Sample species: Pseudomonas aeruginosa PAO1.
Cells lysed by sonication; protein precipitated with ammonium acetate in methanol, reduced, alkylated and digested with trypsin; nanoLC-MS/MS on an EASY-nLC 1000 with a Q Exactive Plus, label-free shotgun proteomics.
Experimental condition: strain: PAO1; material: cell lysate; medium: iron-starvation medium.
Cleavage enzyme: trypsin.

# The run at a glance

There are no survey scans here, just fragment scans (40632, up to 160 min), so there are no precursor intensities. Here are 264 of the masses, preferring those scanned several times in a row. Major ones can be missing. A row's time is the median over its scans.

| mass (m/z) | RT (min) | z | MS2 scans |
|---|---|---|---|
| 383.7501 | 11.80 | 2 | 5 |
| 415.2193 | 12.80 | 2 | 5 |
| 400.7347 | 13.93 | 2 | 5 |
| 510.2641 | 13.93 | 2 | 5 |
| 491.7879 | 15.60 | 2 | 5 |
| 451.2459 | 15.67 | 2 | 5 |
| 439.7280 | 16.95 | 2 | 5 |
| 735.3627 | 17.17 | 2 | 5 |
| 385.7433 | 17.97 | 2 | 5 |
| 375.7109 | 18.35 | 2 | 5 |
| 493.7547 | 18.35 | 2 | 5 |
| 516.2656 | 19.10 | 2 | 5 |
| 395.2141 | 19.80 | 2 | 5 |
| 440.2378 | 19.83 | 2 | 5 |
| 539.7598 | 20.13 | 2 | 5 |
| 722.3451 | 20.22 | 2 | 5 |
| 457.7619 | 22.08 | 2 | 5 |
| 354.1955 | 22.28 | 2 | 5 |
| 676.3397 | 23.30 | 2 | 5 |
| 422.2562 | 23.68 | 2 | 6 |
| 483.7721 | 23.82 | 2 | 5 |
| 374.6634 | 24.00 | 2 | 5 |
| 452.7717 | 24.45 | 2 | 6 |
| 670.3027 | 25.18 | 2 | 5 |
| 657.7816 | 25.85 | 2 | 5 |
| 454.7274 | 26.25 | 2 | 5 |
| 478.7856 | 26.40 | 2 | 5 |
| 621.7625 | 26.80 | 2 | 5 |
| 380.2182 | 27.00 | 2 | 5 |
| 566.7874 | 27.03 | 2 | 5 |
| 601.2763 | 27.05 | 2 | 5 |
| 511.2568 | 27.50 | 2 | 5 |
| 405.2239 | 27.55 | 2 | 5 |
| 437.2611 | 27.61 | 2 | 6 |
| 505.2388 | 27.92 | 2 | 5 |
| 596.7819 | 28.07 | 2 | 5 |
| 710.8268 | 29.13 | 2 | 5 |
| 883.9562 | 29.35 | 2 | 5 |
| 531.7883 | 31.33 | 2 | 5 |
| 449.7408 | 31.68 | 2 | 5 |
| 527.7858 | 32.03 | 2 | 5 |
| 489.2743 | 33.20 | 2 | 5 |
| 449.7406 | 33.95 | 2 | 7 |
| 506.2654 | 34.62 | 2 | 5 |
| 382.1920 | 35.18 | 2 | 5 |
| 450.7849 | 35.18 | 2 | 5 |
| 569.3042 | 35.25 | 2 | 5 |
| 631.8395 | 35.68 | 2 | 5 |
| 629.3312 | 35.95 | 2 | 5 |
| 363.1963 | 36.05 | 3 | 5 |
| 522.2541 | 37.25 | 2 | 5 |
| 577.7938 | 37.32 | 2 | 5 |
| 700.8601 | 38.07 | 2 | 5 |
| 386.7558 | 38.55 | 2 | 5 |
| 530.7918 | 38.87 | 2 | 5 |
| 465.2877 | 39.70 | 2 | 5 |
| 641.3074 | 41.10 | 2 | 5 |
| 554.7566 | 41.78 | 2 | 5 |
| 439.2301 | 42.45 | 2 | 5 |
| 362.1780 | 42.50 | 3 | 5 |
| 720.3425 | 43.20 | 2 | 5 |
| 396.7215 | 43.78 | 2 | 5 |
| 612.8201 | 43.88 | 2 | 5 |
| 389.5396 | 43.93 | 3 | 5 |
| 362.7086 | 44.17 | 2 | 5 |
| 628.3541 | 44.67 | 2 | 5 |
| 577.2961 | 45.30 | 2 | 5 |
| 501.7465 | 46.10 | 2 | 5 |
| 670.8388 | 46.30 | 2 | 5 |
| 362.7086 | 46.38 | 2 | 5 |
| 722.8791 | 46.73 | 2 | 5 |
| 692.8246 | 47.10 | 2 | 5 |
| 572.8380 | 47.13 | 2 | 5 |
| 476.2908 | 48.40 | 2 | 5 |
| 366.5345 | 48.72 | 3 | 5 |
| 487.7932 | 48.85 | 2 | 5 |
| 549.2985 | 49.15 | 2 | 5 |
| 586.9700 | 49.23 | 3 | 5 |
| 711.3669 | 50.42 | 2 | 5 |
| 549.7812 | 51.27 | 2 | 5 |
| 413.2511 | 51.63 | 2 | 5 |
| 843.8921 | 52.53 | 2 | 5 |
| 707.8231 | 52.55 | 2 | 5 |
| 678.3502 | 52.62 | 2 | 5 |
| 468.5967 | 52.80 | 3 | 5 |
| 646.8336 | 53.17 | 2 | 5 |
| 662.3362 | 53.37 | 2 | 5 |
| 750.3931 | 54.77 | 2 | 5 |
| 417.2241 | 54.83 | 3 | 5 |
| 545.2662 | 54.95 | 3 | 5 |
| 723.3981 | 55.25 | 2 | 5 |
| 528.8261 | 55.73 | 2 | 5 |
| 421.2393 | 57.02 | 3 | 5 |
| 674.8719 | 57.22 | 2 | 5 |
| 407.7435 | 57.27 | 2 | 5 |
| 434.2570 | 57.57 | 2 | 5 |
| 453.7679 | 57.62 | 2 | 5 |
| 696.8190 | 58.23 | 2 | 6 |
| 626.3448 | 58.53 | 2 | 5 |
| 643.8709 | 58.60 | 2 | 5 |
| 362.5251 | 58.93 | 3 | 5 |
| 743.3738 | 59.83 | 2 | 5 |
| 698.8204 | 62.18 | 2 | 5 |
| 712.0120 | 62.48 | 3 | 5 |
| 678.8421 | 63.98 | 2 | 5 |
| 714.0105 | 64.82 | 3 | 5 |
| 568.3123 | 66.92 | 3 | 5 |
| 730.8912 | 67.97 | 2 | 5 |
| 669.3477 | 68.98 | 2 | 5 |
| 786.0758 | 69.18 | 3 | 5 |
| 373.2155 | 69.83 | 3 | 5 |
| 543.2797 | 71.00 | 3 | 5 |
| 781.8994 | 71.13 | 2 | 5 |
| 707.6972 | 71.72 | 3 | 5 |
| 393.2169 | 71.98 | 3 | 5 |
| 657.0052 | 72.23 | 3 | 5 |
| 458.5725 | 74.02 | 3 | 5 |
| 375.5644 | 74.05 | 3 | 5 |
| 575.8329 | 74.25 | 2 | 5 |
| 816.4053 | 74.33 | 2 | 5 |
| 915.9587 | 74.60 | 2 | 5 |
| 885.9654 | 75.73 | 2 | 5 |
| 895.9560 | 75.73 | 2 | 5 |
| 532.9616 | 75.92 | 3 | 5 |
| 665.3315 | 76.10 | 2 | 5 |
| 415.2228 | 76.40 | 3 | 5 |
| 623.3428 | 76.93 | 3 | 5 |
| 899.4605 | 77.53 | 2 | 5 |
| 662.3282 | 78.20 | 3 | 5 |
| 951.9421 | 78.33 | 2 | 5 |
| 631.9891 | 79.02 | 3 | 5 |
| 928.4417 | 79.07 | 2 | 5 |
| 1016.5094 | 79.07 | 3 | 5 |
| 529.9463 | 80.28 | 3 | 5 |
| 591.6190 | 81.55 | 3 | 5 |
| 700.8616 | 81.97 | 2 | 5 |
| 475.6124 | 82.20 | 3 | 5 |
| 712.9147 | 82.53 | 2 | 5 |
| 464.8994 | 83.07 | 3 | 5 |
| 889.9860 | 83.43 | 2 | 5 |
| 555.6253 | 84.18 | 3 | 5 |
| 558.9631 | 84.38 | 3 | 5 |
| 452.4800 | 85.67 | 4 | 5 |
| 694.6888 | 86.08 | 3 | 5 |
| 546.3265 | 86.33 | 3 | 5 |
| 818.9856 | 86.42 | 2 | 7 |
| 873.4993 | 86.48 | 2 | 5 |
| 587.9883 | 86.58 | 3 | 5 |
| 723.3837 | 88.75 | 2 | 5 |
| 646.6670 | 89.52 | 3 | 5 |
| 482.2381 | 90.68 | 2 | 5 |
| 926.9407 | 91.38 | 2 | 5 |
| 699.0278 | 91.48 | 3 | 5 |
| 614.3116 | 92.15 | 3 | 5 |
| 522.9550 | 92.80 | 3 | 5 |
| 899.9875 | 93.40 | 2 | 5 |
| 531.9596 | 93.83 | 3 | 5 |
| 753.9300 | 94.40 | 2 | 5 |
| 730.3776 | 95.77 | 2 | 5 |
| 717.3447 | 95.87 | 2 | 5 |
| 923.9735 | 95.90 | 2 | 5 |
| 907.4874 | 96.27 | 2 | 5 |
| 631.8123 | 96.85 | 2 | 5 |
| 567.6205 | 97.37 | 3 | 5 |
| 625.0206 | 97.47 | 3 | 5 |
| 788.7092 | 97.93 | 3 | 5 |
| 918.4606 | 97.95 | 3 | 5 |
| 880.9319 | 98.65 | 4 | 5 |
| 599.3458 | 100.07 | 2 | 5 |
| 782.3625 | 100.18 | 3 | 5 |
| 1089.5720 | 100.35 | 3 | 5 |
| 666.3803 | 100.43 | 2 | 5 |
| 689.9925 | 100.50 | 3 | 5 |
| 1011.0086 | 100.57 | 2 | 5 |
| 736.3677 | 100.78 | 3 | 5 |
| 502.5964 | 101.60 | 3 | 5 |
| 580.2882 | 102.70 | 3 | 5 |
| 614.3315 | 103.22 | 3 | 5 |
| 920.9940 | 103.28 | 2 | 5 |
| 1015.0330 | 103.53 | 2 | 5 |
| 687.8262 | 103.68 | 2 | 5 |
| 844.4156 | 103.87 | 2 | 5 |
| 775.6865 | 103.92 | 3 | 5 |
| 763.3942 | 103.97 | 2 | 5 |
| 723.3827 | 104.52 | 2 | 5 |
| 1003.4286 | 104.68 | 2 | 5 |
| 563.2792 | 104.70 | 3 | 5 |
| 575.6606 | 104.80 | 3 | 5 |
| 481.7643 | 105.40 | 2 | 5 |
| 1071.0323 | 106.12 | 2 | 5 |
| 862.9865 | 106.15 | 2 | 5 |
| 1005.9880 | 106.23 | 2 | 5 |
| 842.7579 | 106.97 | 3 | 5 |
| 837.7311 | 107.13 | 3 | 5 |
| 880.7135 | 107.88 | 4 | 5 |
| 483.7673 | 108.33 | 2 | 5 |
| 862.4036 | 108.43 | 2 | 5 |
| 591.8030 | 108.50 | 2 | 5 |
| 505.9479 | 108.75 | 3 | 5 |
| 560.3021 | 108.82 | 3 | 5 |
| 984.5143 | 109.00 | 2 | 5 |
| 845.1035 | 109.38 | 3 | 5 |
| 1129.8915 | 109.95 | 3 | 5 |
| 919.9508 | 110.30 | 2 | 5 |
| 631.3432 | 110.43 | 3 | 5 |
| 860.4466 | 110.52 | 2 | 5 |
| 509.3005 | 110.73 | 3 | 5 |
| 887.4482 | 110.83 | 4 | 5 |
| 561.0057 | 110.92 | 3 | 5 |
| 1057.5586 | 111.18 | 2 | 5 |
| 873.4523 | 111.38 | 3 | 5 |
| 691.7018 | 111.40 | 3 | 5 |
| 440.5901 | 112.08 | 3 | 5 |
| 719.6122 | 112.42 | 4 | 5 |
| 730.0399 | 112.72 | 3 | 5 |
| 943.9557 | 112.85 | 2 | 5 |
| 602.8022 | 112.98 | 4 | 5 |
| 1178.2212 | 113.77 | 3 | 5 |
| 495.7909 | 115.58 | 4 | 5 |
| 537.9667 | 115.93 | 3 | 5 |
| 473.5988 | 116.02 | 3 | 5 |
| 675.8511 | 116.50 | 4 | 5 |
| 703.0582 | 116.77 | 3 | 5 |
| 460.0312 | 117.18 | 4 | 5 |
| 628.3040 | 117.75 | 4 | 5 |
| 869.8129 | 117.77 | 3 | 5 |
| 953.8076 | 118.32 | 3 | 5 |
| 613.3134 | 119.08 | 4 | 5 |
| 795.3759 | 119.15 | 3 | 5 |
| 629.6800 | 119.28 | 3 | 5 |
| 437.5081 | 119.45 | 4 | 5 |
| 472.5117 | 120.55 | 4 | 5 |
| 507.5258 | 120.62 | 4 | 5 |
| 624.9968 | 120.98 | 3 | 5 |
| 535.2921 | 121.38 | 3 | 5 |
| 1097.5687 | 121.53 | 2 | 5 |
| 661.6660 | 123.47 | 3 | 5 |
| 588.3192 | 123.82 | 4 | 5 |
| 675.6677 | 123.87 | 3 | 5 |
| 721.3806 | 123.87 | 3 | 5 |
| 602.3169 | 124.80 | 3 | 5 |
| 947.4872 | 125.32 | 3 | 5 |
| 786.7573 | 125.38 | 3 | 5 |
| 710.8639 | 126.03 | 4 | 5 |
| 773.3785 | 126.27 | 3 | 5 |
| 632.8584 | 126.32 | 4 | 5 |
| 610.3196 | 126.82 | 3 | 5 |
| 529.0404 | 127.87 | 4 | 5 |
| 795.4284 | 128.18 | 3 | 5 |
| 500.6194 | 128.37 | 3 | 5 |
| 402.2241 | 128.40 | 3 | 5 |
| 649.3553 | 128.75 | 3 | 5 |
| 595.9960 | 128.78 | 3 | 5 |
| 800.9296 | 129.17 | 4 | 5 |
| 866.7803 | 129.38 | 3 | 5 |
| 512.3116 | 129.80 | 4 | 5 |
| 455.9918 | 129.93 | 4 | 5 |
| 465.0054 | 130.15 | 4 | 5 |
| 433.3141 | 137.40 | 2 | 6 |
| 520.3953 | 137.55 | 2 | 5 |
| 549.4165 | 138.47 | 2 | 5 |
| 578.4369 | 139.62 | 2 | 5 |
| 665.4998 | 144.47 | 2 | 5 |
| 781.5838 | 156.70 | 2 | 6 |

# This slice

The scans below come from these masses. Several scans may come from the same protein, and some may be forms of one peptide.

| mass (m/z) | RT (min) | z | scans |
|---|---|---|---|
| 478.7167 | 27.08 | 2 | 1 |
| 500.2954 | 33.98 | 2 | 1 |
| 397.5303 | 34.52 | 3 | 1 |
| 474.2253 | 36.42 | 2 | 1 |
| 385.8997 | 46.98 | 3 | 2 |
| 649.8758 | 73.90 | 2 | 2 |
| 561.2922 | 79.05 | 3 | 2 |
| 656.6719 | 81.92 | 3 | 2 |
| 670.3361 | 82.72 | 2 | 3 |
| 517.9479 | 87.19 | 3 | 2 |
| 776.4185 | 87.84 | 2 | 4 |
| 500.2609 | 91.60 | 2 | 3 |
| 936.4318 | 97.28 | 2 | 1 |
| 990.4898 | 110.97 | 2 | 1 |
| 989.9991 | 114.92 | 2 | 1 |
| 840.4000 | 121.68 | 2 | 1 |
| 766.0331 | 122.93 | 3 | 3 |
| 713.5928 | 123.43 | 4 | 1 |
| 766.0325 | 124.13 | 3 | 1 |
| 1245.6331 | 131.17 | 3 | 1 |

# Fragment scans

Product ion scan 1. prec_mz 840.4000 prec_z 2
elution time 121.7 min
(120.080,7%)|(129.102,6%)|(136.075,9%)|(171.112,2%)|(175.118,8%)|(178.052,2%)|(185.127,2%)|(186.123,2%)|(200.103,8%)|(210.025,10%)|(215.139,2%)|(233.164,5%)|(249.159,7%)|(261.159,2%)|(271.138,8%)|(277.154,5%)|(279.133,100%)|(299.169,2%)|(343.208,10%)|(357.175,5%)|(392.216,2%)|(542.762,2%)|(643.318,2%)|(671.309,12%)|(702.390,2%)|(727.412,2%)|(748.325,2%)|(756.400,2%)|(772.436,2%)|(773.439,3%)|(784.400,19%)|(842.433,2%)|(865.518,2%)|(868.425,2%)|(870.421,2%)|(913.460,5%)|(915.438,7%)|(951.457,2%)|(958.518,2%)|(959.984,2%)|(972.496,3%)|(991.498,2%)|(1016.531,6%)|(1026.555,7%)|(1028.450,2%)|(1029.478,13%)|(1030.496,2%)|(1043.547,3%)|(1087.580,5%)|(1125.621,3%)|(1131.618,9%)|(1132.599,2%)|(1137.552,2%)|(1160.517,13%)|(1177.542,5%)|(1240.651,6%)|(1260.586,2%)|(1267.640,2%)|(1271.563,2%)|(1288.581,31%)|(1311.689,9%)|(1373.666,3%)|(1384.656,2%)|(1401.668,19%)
ID: LFDSAHIMNMQIPY - confident
Annotation: y2 279.133; y3 392.216; b2 261.159; b6 671.309; b7 784.400; b8 915.438; b9 1029.478; b10 1160.517; b11 1288.581; b12 1401.668; y6-NH3 748.325; b11-NH3 1271.563; a2 233.164; a6 643.318; a7 756.400; a11 1260.586; a12 1373.666; imm. F 120.080; imm. Y 136.075

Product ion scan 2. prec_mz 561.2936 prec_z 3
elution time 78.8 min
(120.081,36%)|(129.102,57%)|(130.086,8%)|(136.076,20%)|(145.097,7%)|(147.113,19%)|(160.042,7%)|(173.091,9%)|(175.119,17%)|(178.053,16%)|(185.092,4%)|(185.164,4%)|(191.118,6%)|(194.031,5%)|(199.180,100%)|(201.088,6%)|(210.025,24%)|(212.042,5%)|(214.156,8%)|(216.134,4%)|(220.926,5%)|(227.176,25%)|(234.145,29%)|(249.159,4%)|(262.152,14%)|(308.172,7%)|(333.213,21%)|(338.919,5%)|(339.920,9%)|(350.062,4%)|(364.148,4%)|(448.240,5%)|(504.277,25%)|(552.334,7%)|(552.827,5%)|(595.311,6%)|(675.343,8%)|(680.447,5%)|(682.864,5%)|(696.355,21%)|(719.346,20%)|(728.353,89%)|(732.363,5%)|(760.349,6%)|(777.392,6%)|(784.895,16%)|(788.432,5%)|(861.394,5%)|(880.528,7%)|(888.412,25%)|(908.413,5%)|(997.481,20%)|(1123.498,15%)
ID: LIGSGEKDSVTFDVSK - confident
Annotation: y1 147.113; y2 234.145; y3 333.213; y4 448.240; y5 595.311; y6 696.355; y9 997.481; y14²⁺ 728.353; y15²⁺ 784.895; b2 227.176; y1-H2O 129.102; y1-NH3 130.086; y2-H2O 216.134; y14-H2O²⁺ 719.346; a2 199.180; internal TFD 364.148; imm. F 120.081

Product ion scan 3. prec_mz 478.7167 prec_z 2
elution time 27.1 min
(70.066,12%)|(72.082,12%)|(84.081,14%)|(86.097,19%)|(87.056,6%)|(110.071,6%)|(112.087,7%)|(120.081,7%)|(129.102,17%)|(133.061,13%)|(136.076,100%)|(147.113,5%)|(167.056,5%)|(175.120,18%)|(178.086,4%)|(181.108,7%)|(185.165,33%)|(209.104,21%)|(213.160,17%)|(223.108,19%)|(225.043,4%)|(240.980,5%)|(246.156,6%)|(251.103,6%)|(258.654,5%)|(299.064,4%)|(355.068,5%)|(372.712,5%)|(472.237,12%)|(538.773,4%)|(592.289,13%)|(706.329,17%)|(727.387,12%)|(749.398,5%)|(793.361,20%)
ID: YSNNTMAR - confident
Annotation: y1 175.120; y2 246.156; y5 592.289; y6 706.329; y7 793.361; b2 251.103; a2 223.108; imm. N 87.056; imm. R-NH3 112.087; imm. Y 136.076

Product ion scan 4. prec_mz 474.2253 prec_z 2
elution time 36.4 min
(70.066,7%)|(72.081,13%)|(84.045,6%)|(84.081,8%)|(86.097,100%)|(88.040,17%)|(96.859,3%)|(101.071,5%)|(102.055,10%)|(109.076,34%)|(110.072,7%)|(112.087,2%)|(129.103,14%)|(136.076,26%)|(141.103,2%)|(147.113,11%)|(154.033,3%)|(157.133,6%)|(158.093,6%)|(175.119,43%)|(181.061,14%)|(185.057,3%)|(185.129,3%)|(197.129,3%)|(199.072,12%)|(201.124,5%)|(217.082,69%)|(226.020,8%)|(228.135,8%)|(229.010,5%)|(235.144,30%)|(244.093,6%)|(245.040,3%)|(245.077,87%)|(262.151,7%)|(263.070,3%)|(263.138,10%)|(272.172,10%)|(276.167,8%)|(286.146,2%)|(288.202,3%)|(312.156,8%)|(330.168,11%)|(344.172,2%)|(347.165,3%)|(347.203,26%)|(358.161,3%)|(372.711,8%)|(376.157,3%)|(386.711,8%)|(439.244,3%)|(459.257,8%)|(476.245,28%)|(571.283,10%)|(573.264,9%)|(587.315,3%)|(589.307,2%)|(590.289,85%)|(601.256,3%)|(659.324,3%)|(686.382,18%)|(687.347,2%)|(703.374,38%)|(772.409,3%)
ID: DEINEATR - confident
Annotation: y1 175.119; y2 276.167; y3 347.203; y4 476.245; y5 590.289; y6 703.374; b2 245.077; b3 358.161; y1-NH3 158.093; y5-NH3 573.264; a1 88.040; a2 217.082; a3 330.168; internal IN 228.135; internal NE 244.093; imm. E-H2O 84.045; imm. L/I 86.097; imm. E 102.055; imm. R-NH3 112.087

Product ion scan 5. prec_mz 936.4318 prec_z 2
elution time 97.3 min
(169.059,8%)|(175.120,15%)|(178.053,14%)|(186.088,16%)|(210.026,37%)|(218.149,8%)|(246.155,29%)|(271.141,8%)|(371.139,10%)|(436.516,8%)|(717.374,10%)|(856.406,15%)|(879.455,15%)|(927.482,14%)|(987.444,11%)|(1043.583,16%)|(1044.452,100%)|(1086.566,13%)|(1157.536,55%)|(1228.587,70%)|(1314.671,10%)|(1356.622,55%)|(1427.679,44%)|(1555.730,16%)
ID: GQMGAAQALGMTYGQTMR - confident
Annotation: y1 175.120; y7 856.406; y8 987.444; y9 1044.452; y10 1157.536; y11 1228.587; y12 1356.622; y13 1427.679; y15 1555.730; b2 186.088; b2-NH3 169.059; internal AAQ 271.141

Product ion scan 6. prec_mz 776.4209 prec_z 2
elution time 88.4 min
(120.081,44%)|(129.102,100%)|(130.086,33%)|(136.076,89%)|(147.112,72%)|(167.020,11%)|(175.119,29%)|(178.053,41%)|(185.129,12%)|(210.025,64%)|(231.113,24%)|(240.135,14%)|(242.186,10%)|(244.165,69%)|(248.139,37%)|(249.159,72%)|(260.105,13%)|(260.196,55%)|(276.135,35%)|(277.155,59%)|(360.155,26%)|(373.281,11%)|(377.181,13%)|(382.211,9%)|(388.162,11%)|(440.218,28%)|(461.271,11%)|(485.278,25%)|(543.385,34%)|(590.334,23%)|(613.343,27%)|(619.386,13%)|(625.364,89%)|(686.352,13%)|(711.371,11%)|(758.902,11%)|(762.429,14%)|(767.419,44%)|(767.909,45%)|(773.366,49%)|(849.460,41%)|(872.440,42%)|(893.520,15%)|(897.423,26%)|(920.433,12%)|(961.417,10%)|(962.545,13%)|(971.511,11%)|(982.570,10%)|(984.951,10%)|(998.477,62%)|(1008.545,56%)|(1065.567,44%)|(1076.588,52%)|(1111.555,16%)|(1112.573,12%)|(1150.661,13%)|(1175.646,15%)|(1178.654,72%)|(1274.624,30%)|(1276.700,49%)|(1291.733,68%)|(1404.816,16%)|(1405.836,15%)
ID: QFTVNLSHPGNLPK - confident
Annotation: y1 147.112; y2 244.165; y6 625.364; y7 762.429; y8 849.460; y9 962.545; y10 1076.588; y11 1175.646; y12 1276.700; b2 276.135; b3 377.181; y1-H2O 129.102; y1-NH3 130.086; b3-NH3 360.155; b6-NH3 686.352; a2 248.139; precursor-H2O²⁺ 767.419; precursor-NH3²⁺ 767.909; internal PGNL 382.211; imm. F 120.081
Likely interfering peptide: IYYLTGESYSQVK (2+), giving b2 277.155; b3 440.218; y4 461.271; b6 711.371; y9 998.477; y10 1111.555; y11 1274.624

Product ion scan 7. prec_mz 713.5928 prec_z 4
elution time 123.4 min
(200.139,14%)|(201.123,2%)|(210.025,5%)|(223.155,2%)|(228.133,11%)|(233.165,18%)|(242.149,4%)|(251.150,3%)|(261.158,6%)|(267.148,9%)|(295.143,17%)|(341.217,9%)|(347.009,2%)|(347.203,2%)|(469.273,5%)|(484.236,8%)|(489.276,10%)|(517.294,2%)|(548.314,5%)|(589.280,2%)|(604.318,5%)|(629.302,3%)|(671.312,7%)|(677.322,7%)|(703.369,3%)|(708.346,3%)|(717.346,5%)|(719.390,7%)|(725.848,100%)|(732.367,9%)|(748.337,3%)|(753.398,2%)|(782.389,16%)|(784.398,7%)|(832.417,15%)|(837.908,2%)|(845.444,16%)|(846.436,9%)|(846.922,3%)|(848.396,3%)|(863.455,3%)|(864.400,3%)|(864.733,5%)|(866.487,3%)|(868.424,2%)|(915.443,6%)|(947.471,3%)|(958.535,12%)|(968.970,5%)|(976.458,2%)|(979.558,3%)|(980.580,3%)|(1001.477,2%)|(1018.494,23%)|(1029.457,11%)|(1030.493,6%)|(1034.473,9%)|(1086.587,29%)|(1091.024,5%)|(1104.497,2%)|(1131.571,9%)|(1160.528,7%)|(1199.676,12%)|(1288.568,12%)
Against scan 1, this peptide measures about 1171.56 Da heavier. Recurring here: scan 1's b2, b6, b7, b8, b10 and b11.
ID: LFDSAHIMNMQIPYSRDEINEATR - fairly confident
Annotation: y3 347.203; y6 703.369; y7 832.417; y11²⁺ 677.322; y12²⁺ 725.848; y12³⁺ 484.236; y13²⁺ 782.389; y14²⁺ 846.436; y16²⁺ 968.970; y17²⁺ 1034.473; y18²⁺ 1091.024; y22³⁺ 864.400; b2 261.158; b6 671.312; b7 784.398; b8 915.443; b10 1160.528; b11 1288.568; y12-NH3²⁺ 717.346; y14-NH3²⁺ 837.908; b17-H2O²⁺ 1001.477; a2 233.165; internal IN-CO 200.139; internal HI-CO 223.155; internal IN 228.133; internal QI 242.149; internal HI 251.150; y22³⁺+i 864.733

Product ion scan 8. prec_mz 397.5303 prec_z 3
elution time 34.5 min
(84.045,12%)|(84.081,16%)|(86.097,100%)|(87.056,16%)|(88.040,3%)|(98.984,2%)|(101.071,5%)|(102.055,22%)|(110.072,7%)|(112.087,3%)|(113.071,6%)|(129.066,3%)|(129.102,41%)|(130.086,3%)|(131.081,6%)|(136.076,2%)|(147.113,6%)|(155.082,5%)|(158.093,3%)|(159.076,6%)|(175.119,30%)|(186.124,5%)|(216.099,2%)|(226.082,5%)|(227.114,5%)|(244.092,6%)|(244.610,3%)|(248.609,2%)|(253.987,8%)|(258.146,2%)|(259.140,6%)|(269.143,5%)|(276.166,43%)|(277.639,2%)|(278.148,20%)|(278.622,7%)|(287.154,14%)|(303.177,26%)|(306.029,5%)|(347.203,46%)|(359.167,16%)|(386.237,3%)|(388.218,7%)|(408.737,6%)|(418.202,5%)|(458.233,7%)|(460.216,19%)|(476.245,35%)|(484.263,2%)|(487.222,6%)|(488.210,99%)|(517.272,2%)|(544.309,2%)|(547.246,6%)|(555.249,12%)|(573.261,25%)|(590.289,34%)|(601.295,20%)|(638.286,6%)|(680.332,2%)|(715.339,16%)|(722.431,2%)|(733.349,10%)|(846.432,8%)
Relative to scan 4, the neutral mass is about 243.13 Da heavier. Shared peaks include that scan's y1, y2, y3, y4 and y5. Shifted by that mass: scan 4's b2 to 488.210 (b4 here), b3 to 601.295 (b5 here).
ID: SRDEINEATR - confident
Annotation: y1 175.119; y2 276.166; y3 347.203; y4 476.245; y5 590.289; b3 359.167; b4 488.210; b4²⁺ 244.610; b5 601.295; b6 715.339; y1-NH3 158.093; y2-NH3 259.140; y4-H2O 458.233; y5-NH3 573.261; b2-NH3 227.114; a4 460.216; internal NE-CO 216.099; internal NE-H2O 226.082; internal NE 244.092; imm. E-H2O 84.045; imm. L/I 86.097; imm. N 87.056; imm. D 88.040; imm. E 102.055; imm. R-NH3 112.087

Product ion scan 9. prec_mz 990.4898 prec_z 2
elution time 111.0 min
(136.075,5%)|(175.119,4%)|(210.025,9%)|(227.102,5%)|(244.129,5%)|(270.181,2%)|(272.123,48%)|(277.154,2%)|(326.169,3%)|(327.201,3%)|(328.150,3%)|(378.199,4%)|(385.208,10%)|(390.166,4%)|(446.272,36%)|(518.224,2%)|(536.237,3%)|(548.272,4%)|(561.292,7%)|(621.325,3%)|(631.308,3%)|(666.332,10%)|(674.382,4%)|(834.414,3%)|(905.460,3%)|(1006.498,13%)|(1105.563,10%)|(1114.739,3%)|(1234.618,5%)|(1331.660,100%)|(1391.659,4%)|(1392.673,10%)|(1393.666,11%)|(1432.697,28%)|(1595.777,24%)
ID: DGVIYTPEVTAC[Carbamidomethyl]LN[Deamidated]GITR - confident
Annotation: y1 175.119; y4 446.272; y5 561.292; y6 674.382; y7 834.414; y8 905.460; y9 1006.498; y10 1105.563; y11 1234.618; y12 1331.660; y12²⁺ 666.332; y13 1432.697; y14 1595.777; b3 272.123; b4 385.208; b5 548.272; b6-H2O 631.308; a3 244.129; internal PE 227.102; internal GVI 270.181; internal IY 277.154; internal PEV 326.169; internal TPE 328.150; imm. Y 136.075

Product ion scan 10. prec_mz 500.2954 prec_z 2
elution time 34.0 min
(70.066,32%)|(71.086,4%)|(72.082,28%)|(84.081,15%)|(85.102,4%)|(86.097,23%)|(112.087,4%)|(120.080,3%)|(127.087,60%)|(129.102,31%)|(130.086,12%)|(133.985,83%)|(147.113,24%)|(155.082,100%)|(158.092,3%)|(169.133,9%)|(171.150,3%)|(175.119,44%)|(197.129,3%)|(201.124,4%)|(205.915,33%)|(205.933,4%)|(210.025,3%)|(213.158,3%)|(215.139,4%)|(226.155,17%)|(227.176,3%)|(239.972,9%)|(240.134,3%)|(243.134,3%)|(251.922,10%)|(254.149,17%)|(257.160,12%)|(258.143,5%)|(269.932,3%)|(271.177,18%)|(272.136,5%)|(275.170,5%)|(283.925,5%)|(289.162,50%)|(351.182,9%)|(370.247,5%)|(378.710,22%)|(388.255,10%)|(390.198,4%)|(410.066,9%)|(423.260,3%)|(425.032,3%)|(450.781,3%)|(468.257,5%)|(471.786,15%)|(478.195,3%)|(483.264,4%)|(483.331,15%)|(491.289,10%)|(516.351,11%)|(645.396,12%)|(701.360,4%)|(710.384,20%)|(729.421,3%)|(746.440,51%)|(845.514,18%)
ID: GPVTEKLQK - confident
Annotation: y1 147.113; y2 275.170; y3 388.255; y4 516.351; y5 645.396; y6 746.440; y7 845.514; y7²⁺ 423.260; y8²⁺ 471.786; b2 155.082; b3 254.149; y1-H2O 129.102; y1-NH3 130.086; y2-H2O 257.160; y2-NH3 258.143; y3-H2O 370.247; y6-NH3 729.421; a2 127.087; a3 226.155; precursor-H2O²⁺ 491.289; internal PV-CO 169.133; internal PV 197.129; internal VT 201.124; imm. P 70.066; imm. V 72.082; imm. K-NH3 84.081; imm. L/I 86.097

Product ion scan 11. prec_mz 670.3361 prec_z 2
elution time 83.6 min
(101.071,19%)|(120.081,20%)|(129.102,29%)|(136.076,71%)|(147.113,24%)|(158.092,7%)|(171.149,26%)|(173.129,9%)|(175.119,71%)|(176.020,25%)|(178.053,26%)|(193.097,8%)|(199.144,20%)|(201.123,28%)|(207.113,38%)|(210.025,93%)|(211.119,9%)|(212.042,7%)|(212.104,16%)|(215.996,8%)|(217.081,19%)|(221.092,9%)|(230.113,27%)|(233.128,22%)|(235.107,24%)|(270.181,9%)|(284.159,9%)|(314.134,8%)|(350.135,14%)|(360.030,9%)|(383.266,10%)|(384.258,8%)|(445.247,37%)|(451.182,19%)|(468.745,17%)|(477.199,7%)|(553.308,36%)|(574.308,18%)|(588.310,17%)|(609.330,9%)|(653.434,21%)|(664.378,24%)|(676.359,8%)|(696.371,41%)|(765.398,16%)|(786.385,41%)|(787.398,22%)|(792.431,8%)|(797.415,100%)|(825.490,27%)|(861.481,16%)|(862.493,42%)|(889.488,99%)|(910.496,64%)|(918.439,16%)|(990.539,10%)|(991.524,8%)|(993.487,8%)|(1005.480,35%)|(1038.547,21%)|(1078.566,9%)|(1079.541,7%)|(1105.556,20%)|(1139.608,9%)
ID: AYDTPQGTAIFR - confident
Annotation: y1 175.119; y6 664.378; y7 792.431; y8 889.488; y8²⁺ 445.247; y9 990.539; y10 1105.556; b2 235.107; b3 350.135; b4 451.182; y1-NH3 158.092; a2 207.113; internal GTA-H2O 212.104; internal GTA 230.113; internal DTP 314.134; internal YDTP 477.199; imm. Q 101.071; imm. F 120.081; imm. Y 136.076
Likely interfering peptide: LSTQLTSTIYGR (2+), giving b2 201.123; y6 696.371; y7 797.415; y8 910.496; y10 1139.608

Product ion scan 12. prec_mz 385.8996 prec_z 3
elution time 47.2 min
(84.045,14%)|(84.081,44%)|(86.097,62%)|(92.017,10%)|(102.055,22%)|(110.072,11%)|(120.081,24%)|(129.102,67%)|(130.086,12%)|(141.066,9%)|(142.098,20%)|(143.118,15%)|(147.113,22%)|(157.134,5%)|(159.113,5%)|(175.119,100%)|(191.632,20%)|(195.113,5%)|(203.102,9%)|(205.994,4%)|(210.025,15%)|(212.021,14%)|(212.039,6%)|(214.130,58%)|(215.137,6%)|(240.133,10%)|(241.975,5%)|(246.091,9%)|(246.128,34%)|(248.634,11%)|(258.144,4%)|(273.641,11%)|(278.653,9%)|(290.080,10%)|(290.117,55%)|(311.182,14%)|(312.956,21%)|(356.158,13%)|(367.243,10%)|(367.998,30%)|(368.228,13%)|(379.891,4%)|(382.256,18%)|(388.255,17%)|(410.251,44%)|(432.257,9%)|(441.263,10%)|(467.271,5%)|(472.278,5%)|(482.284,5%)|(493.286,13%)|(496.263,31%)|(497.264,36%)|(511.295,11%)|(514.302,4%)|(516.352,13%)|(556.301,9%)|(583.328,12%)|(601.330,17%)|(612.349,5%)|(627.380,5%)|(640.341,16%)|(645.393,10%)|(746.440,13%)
Relative to scan 10, this peptide measures about 156.10 Da heavier. Shared peaks include that scan's y1, y3, y4, y5 and y6. Shifted by that mass: that scan's b2 to 311.182 (b3 here), b3 to 410.251 (b4 here).
ID: RGPVTEKLQK - confident
Annotation: y1 147.113; y3 388.255; y4 516.352; y5 645.393; y6 746.440; b2 214.130; b3 311.182; b4 410.251; b5 511.295; b6 640.341; b8²⁺ 441.263; y1-H2O 129.102; y1-NH3 130.086; y2-NH3 258.144; y5-H2O 627.380; b5-H2O 493.286; b8-H2O²⁺ 432.257; a4 382.256; a6 612.349; internal TEKL 472.278; imm. E-H2O 84.045; imm. K-NH3 84.081; imm. L/I 86.097; imm. E 102.055

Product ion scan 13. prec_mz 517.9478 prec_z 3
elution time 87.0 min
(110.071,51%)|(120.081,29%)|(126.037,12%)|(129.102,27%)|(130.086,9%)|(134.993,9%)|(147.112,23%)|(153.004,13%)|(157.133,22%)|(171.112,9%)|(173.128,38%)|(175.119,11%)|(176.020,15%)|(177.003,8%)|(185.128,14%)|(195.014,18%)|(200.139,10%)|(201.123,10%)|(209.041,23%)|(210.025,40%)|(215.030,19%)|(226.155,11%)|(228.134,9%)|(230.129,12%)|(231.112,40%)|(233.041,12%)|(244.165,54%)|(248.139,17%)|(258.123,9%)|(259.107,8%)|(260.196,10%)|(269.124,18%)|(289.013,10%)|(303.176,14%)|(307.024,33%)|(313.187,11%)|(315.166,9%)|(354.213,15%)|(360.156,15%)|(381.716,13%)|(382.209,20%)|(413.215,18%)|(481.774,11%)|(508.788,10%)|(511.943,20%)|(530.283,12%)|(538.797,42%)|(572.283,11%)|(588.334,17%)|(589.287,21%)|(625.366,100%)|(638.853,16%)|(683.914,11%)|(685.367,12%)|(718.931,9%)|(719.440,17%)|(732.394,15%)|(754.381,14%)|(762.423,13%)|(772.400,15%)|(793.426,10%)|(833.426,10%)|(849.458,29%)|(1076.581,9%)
The same neutral mass as scan 6, in a different charge state. Shared peaks include that scan's y1, y2, y6, y7, y8 and y10.
ID: QFTVNLSHPGNLPK - confident
Annotation: y1 147.112; y2 244.165; y6 625.366; y6²⁺ 313.187; y7 762.423; y7²⁺ 381.716; y8 849.458; y9²⁺ 481.774; y10 1076.581; y10²⁺ 538.797; y11²⁺ 588.334; y12²⁺ 638.853; y1-H2O 129.102; y1-NH3 130.086; y2-H2O 226.155; y10-NH3²⁺ 530.283; b2-H2O 258.123; b2-NH3 259.107; b3-NH3 360.156; b5-H2O 572.283; b6-H2O 685.367; b7-H2O 772.400; b11-H2O²⁺ 589.287; a2 248.139; precursor-H2O³⁺ 511.943; internal TV-CO 173.128; internal NL-CO 200.139; internal TV 201.123; internal NL 228.134; internal PGN 269.124; internal TVN 315.166; internal PGNL 382.209; imm. H 110.071; imm. F 120.081

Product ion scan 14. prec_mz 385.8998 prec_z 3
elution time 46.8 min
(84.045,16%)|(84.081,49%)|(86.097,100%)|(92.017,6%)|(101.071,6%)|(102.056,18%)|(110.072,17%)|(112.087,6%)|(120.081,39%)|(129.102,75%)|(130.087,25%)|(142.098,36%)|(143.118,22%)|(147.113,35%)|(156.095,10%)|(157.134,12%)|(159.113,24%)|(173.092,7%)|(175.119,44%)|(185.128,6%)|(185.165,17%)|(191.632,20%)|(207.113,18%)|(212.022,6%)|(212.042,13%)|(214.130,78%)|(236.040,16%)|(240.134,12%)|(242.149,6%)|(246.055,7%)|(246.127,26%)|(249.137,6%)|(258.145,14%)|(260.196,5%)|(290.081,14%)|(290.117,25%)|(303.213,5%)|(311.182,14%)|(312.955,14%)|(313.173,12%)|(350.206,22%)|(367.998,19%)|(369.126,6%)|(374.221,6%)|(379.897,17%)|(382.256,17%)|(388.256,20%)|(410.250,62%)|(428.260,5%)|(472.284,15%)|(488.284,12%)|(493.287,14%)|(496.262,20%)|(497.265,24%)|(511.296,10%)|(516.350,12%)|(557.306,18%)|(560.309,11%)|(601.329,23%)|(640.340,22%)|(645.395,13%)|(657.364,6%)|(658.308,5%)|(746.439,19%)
The same precursor as scan 12 and at about the same time. Recurring here: scan 12's b4, b5, b6, y1, y3, y4, y5 and y6.
ID: RGPVTEKLQK - confident
Annotation: y1 147.113; y3 388.256; y4 516.350; y5 645.395; y6 746.439; b2 214.130; b3 311.182; b3²⁺ 156.095; b4 410.250; b5 511.296; b6 640.340; y1-H2O 129.102; y1-NH3 130.087; y2-NH3 258.145; b5-H2O 493.287; a4 382.256; precursor-H2O³⁺ 379.897; imm. E-H2O 84.045; imm. K-NH3 84.081; imm. L/I 86.097; imm. Q 101.071; imm. E 102.056; imm. R-NH3 112.087

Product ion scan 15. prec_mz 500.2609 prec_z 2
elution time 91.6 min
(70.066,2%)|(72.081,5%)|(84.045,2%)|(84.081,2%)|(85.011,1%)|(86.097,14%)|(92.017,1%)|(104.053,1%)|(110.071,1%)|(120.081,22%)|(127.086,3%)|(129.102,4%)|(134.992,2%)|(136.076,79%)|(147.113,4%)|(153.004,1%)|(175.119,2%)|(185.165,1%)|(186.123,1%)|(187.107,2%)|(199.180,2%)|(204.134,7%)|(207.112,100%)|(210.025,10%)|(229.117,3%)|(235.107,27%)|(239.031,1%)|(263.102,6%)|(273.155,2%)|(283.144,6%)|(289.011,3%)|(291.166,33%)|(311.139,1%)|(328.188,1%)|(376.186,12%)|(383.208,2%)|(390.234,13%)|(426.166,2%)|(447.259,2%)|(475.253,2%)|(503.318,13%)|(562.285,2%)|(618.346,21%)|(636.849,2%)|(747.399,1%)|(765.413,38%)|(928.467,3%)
ID: AYFDLVSGK - confident
Annotation: y1 147.113; y2 204.134; y3 291.166; y4 390.234; y5 503.318; y6 618.346; y7 765.413; y7²⁺ 383.208; b2 235.107; y1-H2O 129.102; y2-H2O 186.123; y2-NH3 187.107; y3-H2O 273.155; y7-H2O 747.399; a2 207.112; internal DL 229.117; internal FD 263.102; internal YF-CO 283.144; internal YF 311.139; internal DLV 328.188; internal FDL 376.186; internal YFD 426.166; internal FDLV 475.253; imm. V 72.081; imm. K-NH3 84.081; imm. L/I 86.097; imm. F 120.081; imm. Y 136.076

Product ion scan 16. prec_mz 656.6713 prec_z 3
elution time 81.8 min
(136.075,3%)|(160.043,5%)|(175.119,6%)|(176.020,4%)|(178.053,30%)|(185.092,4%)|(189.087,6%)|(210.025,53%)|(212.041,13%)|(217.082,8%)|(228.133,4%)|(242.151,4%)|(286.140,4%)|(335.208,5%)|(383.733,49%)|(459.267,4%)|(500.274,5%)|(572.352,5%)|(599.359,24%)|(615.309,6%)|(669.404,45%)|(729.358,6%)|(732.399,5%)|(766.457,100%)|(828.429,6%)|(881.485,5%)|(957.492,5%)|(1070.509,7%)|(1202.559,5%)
ID: TDGNKVNVQMDPPLANVR - confident
Annotation: y1 175.119; y4 459.267; y5 572.352; y6 669.404; y6²⁺ 335.208; y7 766.457; y7²⁺ 383.733; y8 881.485; b2 217.082; b6 615.309; b7 729.358; b8 828.429; b11 1202.559; b10-NH3 1070.509; a2 189.087; internal VQ 228.133

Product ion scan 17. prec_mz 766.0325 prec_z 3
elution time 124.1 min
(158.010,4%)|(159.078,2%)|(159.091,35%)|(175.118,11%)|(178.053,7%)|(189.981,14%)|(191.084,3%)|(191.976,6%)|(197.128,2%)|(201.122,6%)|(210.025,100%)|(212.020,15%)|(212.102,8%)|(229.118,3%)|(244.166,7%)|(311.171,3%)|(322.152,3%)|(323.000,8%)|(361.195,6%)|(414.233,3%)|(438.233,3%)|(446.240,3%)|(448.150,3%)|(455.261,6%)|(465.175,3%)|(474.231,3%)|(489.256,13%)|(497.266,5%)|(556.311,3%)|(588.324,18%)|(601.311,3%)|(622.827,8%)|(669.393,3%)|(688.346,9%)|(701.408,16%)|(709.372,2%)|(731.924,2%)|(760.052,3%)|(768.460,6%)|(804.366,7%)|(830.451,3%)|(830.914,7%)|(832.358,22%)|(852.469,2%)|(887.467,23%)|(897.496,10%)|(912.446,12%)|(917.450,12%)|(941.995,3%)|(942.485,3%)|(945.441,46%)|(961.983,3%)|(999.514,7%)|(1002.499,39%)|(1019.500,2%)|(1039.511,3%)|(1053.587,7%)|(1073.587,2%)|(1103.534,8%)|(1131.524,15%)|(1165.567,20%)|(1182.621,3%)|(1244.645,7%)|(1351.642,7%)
ID: SMADRDGVIWYDGELVQWR - confident
Annotation: y1 175.118; y2 361.195; y3 489.256; y4 588.324; y5 701.408; y6 830.451; y7 887.467; y8 1002.499; y9 1165.567; y10 1351.642; y17²⁺ 1039.511; b8 832.358; b9 945.441; b10 1131.524; a2 191.084; a8 804.366; a9 917.450; a10 1103.534; internal WYD 465.175; imm. W 159.091

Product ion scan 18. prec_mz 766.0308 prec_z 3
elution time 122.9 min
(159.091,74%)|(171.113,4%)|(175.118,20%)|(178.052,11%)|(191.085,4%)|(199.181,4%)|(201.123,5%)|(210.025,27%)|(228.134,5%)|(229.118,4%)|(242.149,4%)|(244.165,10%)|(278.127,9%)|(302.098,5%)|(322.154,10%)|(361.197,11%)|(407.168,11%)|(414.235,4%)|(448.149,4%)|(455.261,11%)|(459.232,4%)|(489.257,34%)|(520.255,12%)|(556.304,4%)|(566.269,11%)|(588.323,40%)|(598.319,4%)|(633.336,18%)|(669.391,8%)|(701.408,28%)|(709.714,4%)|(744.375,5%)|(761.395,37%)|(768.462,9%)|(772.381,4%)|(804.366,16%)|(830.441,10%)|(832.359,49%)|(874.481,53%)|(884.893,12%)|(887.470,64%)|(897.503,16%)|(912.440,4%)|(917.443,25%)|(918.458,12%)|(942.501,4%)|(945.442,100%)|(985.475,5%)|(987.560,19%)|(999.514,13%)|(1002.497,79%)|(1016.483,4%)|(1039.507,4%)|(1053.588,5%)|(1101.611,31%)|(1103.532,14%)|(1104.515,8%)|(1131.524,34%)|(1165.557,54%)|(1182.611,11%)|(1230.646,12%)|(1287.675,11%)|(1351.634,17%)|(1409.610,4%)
The same precursor as scan 17. Recurring here: scan 17's y3, y4, y5, y7, y8, y9, y10 and y17²⁺.
ID: SMADRDGVIWYDGELVQWR - confident
Annotation: y1 175.118; y2 361.197; y3 489.257; y4 588.323; y5 701.408; y7 887.470; y8 1002.497; y9 1165.557; y10 1351.634; y17²⁺ 1039.507; b8 832.359; b9 945.442; b10 1131.524; b10²⁺ 566.269; b12 1409.610; y8-NH3 985.475; a2 191.085; a8 804.366; a9 917.443; a10 1103.532; internal VQ 228.134; internal DGE 302.098; imm. W 159.091

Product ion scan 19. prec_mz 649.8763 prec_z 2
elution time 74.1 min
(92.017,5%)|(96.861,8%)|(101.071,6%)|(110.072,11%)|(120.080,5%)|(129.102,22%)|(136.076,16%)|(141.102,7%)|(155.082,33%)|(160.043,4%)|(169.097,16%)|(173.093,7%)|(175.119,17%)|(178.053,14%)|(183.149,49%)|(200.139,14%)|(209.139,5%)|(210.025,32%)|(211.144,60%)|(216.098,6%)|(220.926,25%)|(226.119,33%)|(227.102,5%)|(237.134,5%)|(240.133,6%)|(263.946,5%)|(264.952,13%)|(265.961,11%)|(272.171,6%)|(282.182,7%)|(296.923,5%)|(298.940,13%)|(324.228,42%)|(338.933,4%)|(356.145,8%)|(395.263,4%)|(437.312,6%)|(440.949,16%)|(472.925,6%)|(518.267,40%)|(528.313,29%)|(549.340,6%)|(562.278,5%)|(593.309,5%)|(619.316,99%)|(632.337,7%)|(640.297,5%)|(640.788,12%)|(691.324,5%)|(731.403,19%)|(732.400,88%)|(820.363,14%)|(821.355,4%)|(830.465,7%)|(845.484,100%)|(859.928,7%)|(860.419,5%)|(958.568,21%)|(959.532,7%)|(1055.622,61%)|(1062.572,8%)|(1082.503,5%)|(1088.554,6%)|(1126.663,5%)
ID: ATAPILITGASQR - confident
Annotation: y1 175.119; y5 518.267; y6 619.316; y7 732.400; y8 845.484; y9 958.568; y10 1055.622; y10²⁺ 528.313; y11 1126.663; b2 173.093; b2-H2O 155.082; b3-H2O 226.119; b6-H2O 549.340; internal AP-CO 141.102; internal AP 169.097; internal PI-CO 183.149; internal PI 211.144; internal SQ 216.098; internal API 282.182; internal PIL 324.228; internal APIL 395.263; internal PILI 437.312; imm. Q 101.071

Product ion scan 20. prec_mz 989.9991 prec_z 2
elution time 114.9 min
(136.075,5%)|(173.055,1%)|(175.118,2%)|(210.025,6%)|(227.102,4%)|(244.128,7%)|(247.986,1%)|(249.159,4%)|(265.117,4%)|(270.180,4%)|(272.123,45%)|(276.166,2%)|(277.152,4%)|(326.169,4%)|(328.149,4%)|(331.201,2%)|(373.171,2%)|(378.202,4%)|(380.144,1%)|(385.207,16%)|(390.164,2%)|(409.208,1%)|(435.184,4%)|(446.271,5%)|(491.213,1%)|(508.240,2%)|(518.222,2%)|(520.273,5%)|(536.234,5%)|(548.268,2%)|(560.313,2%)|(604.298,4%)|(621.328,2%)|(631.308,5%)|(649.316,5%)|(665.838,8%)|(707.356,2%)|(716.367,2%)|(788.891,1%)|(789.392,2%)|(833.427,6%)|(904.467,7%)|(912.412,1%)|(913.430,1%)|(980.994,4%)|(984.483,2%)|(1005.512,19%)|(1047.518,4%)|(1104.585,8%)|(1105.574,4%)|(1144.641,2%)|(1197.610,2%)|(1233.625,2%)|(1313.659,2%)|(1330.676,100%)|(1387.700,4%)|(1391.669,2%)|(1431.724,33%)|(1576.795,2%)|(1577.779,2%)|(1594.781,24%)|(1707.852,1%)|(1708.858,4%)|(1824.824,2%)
Compared with scan 9, the neutral mass is about 0.98 Da lighter. Shared peaks include scan 9's b3, b4, b5, y1 and y4. Shifted by that mass: scan 9's y5 to 560.313, y7 to 833.427, y8 to 904.467, y9 to 1005.512, y10 to 1104.585.
ID: DGVIYTPEVTAC[Carbamidomethyl]LNGITR - confident
Annotation: y1 175.118; y2 276.166; y4 446.271; y5 560.313; y7 833.427; y8 904.467; y9 1005.512; y10 1104.585; y11 1233.625; y12 1330.676; y12²⁺ 665.838; y13 1431.724; y13²⁺ 716.367; y14 1594.781; b2 173.055; b3 272.123; b4 385.207; b5 548.268; b6 649.316; y12-NH3 1313.659; y13-H2O²⁺ 707.356; y14-H2O²⁺ 788.891; b6-H2O 631.308; a3 244.128; a5 520.273; precursor-H2O²⁺ 980.994; internal PE 227.102; internal IY-CO 249.159; internal YT 265.117; internal GVI 270.180; internal IY 277.152; internal PEV 326.169; internal TPE 328.149; internal IYT 378.202; internal YTPE 491.213; imm. Y 136.075; y14-H2O²⁺+i 789.392

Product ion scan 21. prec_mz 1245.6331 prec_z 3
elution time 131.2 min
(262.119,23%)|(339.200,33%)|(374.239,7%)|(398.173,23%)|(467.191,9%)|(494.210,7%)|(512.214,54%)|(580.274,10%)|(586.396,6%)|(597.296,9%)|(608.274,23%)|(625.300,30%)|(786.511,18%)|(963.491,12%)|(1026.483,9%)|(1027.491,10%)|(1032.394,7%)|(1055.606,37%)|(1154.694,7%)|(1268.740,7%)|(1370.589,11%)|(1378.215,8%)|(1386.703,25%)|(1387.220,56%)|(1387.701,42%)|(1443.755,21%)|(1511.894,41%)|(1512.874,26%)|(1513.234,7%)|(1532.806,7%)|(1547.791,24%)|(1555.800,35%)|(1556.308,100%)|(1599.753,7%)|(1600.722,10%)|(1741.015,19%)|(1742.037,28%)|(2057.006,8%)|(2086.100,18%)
ID: SYFNIPQLPVFNDDGGDDTKPFLVGPDSLLVNLK - fairly confident
Annotation: y3 374.239; y5 586.396; y7 786.511; y10 1055.606; y11 1154.694; y14 1511.894; y16 1741.015; y26²⁺ 1386.703; y29²⁺ 1555.800; b3 398.173; b4 512.214; b5 625.300; b8 963.491; y26-NH3²⁺ 1378.215; b4-H2O 494.210; b5-NH3 608.274; internal FN 262.119; internal IPQ 339.200; y29²⁺+i 1556.308

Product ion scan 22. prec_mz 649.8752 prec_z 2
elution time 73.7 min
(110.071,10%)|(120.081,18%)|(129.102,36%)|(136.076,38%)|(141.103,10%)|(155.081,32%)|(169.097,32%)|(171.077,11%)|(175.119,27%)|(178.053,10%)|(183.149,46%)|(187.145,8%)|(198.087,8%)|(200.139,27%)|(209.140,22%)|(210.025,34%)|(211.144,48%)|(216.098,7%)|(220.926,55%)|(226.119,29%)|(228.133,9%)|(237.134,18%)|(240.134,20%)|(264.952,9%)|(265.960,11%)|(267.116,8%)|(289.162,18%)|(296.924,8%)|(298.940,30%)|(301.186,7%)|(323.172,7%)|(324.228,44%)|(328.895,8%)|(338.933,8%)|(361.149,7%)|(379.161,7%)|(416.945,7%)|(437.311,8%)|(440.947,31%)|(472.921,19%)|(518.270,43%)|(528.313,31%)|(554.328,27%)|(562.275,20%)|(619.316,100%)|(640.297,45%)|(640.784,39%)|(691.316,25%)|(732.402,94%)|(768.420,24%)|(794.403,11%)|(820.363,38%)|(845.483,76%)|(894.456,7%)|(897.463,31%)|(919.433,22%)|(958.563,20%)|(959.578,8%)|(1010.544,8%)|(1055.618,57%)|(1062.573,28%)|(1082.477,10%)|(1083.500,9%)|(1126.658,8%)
The same precursor as scan 19 and at about the same time. Shared peaks include scan 19's y5, y6, y7, y8, y9, y10, y10²⁺ and y11.
ID: ATAPILITGASQR - confident
Annotation: y1 175.119; y5 518.270; y6 619.316; y7 732.402; y8 845.483; y9 958.563; y10 1055.618; y10²⁺ 528.313; y11 1126.658; b2-H2O 155.081; b3-H2O 226.119; b4-H2O 323.172; internal GAS-H2O 198.087; internal GAS 216.098; internal PIL 324.228; internal PILI 437.311

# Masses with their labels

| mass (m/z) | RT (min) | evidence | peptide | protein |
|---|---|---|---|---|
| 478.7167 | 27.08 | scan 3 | YSNNTMAR | Probable D-alanyl-D-alanine carboxypeptidase (Q9HZG1) |
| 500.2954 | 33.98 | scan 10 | GPVTEKLQK | ilvE |
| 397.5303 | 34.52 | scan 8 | SRDEINEATR | ilvE |
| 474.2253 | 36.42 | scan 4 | DEINEATR | ilvE |
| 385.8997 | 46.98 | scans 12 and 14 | RGPVTEKLQK | ilvE |
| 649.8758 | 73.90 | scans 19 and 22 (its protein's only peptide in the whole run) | ATAPILITGASQR | folM (rests on one peptide) |
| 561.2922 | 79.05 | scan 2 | LIGSGEKDSVTFDVSK | azu (or a close relative) |
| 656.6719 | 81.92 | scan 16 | TDGNKVNVQMDPPLANVR | Probable D-alanyl-D-alanine carboxypeptidase (Q9HZG1) |
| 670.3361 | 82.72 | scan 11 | AYDTPQGTAIFR | ilvE |
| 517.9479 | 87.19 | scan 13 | QFTVNLSHPGNLPK | azu (or a close relative) |
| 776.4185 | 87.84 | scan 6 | QFTVNLSHPGNLPK | azu (or a close relative) |
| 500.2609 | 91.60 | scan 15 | AYFDLVSGK | ilvE |
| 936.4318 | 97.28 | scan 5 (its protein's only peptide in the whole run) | GQMGAAQALGMTYGQTMR | Glutamate/aspartate import permease protein GltK (Q9I404) (rests on one peptide) |
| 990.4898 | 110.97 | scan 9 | DGVIYTPEVTAC[Carbamidomethyl]LN[Deamidated]GITR | ilvE |
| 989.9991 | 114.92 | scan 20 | DGVIYTPEVTAC[Carbamidomethyl]LNGITR | ilvE |
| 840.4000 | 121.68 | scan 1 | LFDSAHIMNMQIPY | ilvE |
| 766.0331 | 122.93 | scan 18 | SMADRDGVIWYDGELVQWR | ilvE |
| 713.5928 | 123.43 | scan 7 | LFDSAHIMNMQIPYSRDEINEATR | ilvE |
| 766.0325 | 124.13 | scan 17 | SMADRDGVIWYDGELVQWR | ilvE |
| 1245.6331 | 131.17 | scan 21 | SYFNIPQLPVFNDDGGDDTKPFLVGPDSLLVNLK | Probable D-alanyl-D-alanine carboxypeptidase (Q9HZG1) |

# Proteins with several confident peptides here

- Scans 1, 4, 7, 8, 9, 10, 11, 12, 14, 15, 17, 18 and 20: 10 peptides of Branched-chain-amino-acid aminotransferase (ilvE, O86428). These scans cover residues 2-20, 43-54, 62-85, 205-222 and 277-295 of its 307 residues.
- Scans 2, 6 and 13: 2 peptides of Azurin (azu, P00282). These scans cover residues 48-61 and 106-121 of its 148 residues. Each could also come from a close relative.
- Scans 3, 16 and 21: 3 peptides of Probable D-alanyl-D-alanine carboxypeptidase (PA3047, Q9HZG1). These scans cover residues 150-183, 191-208 and 314-321 of its 476 residues.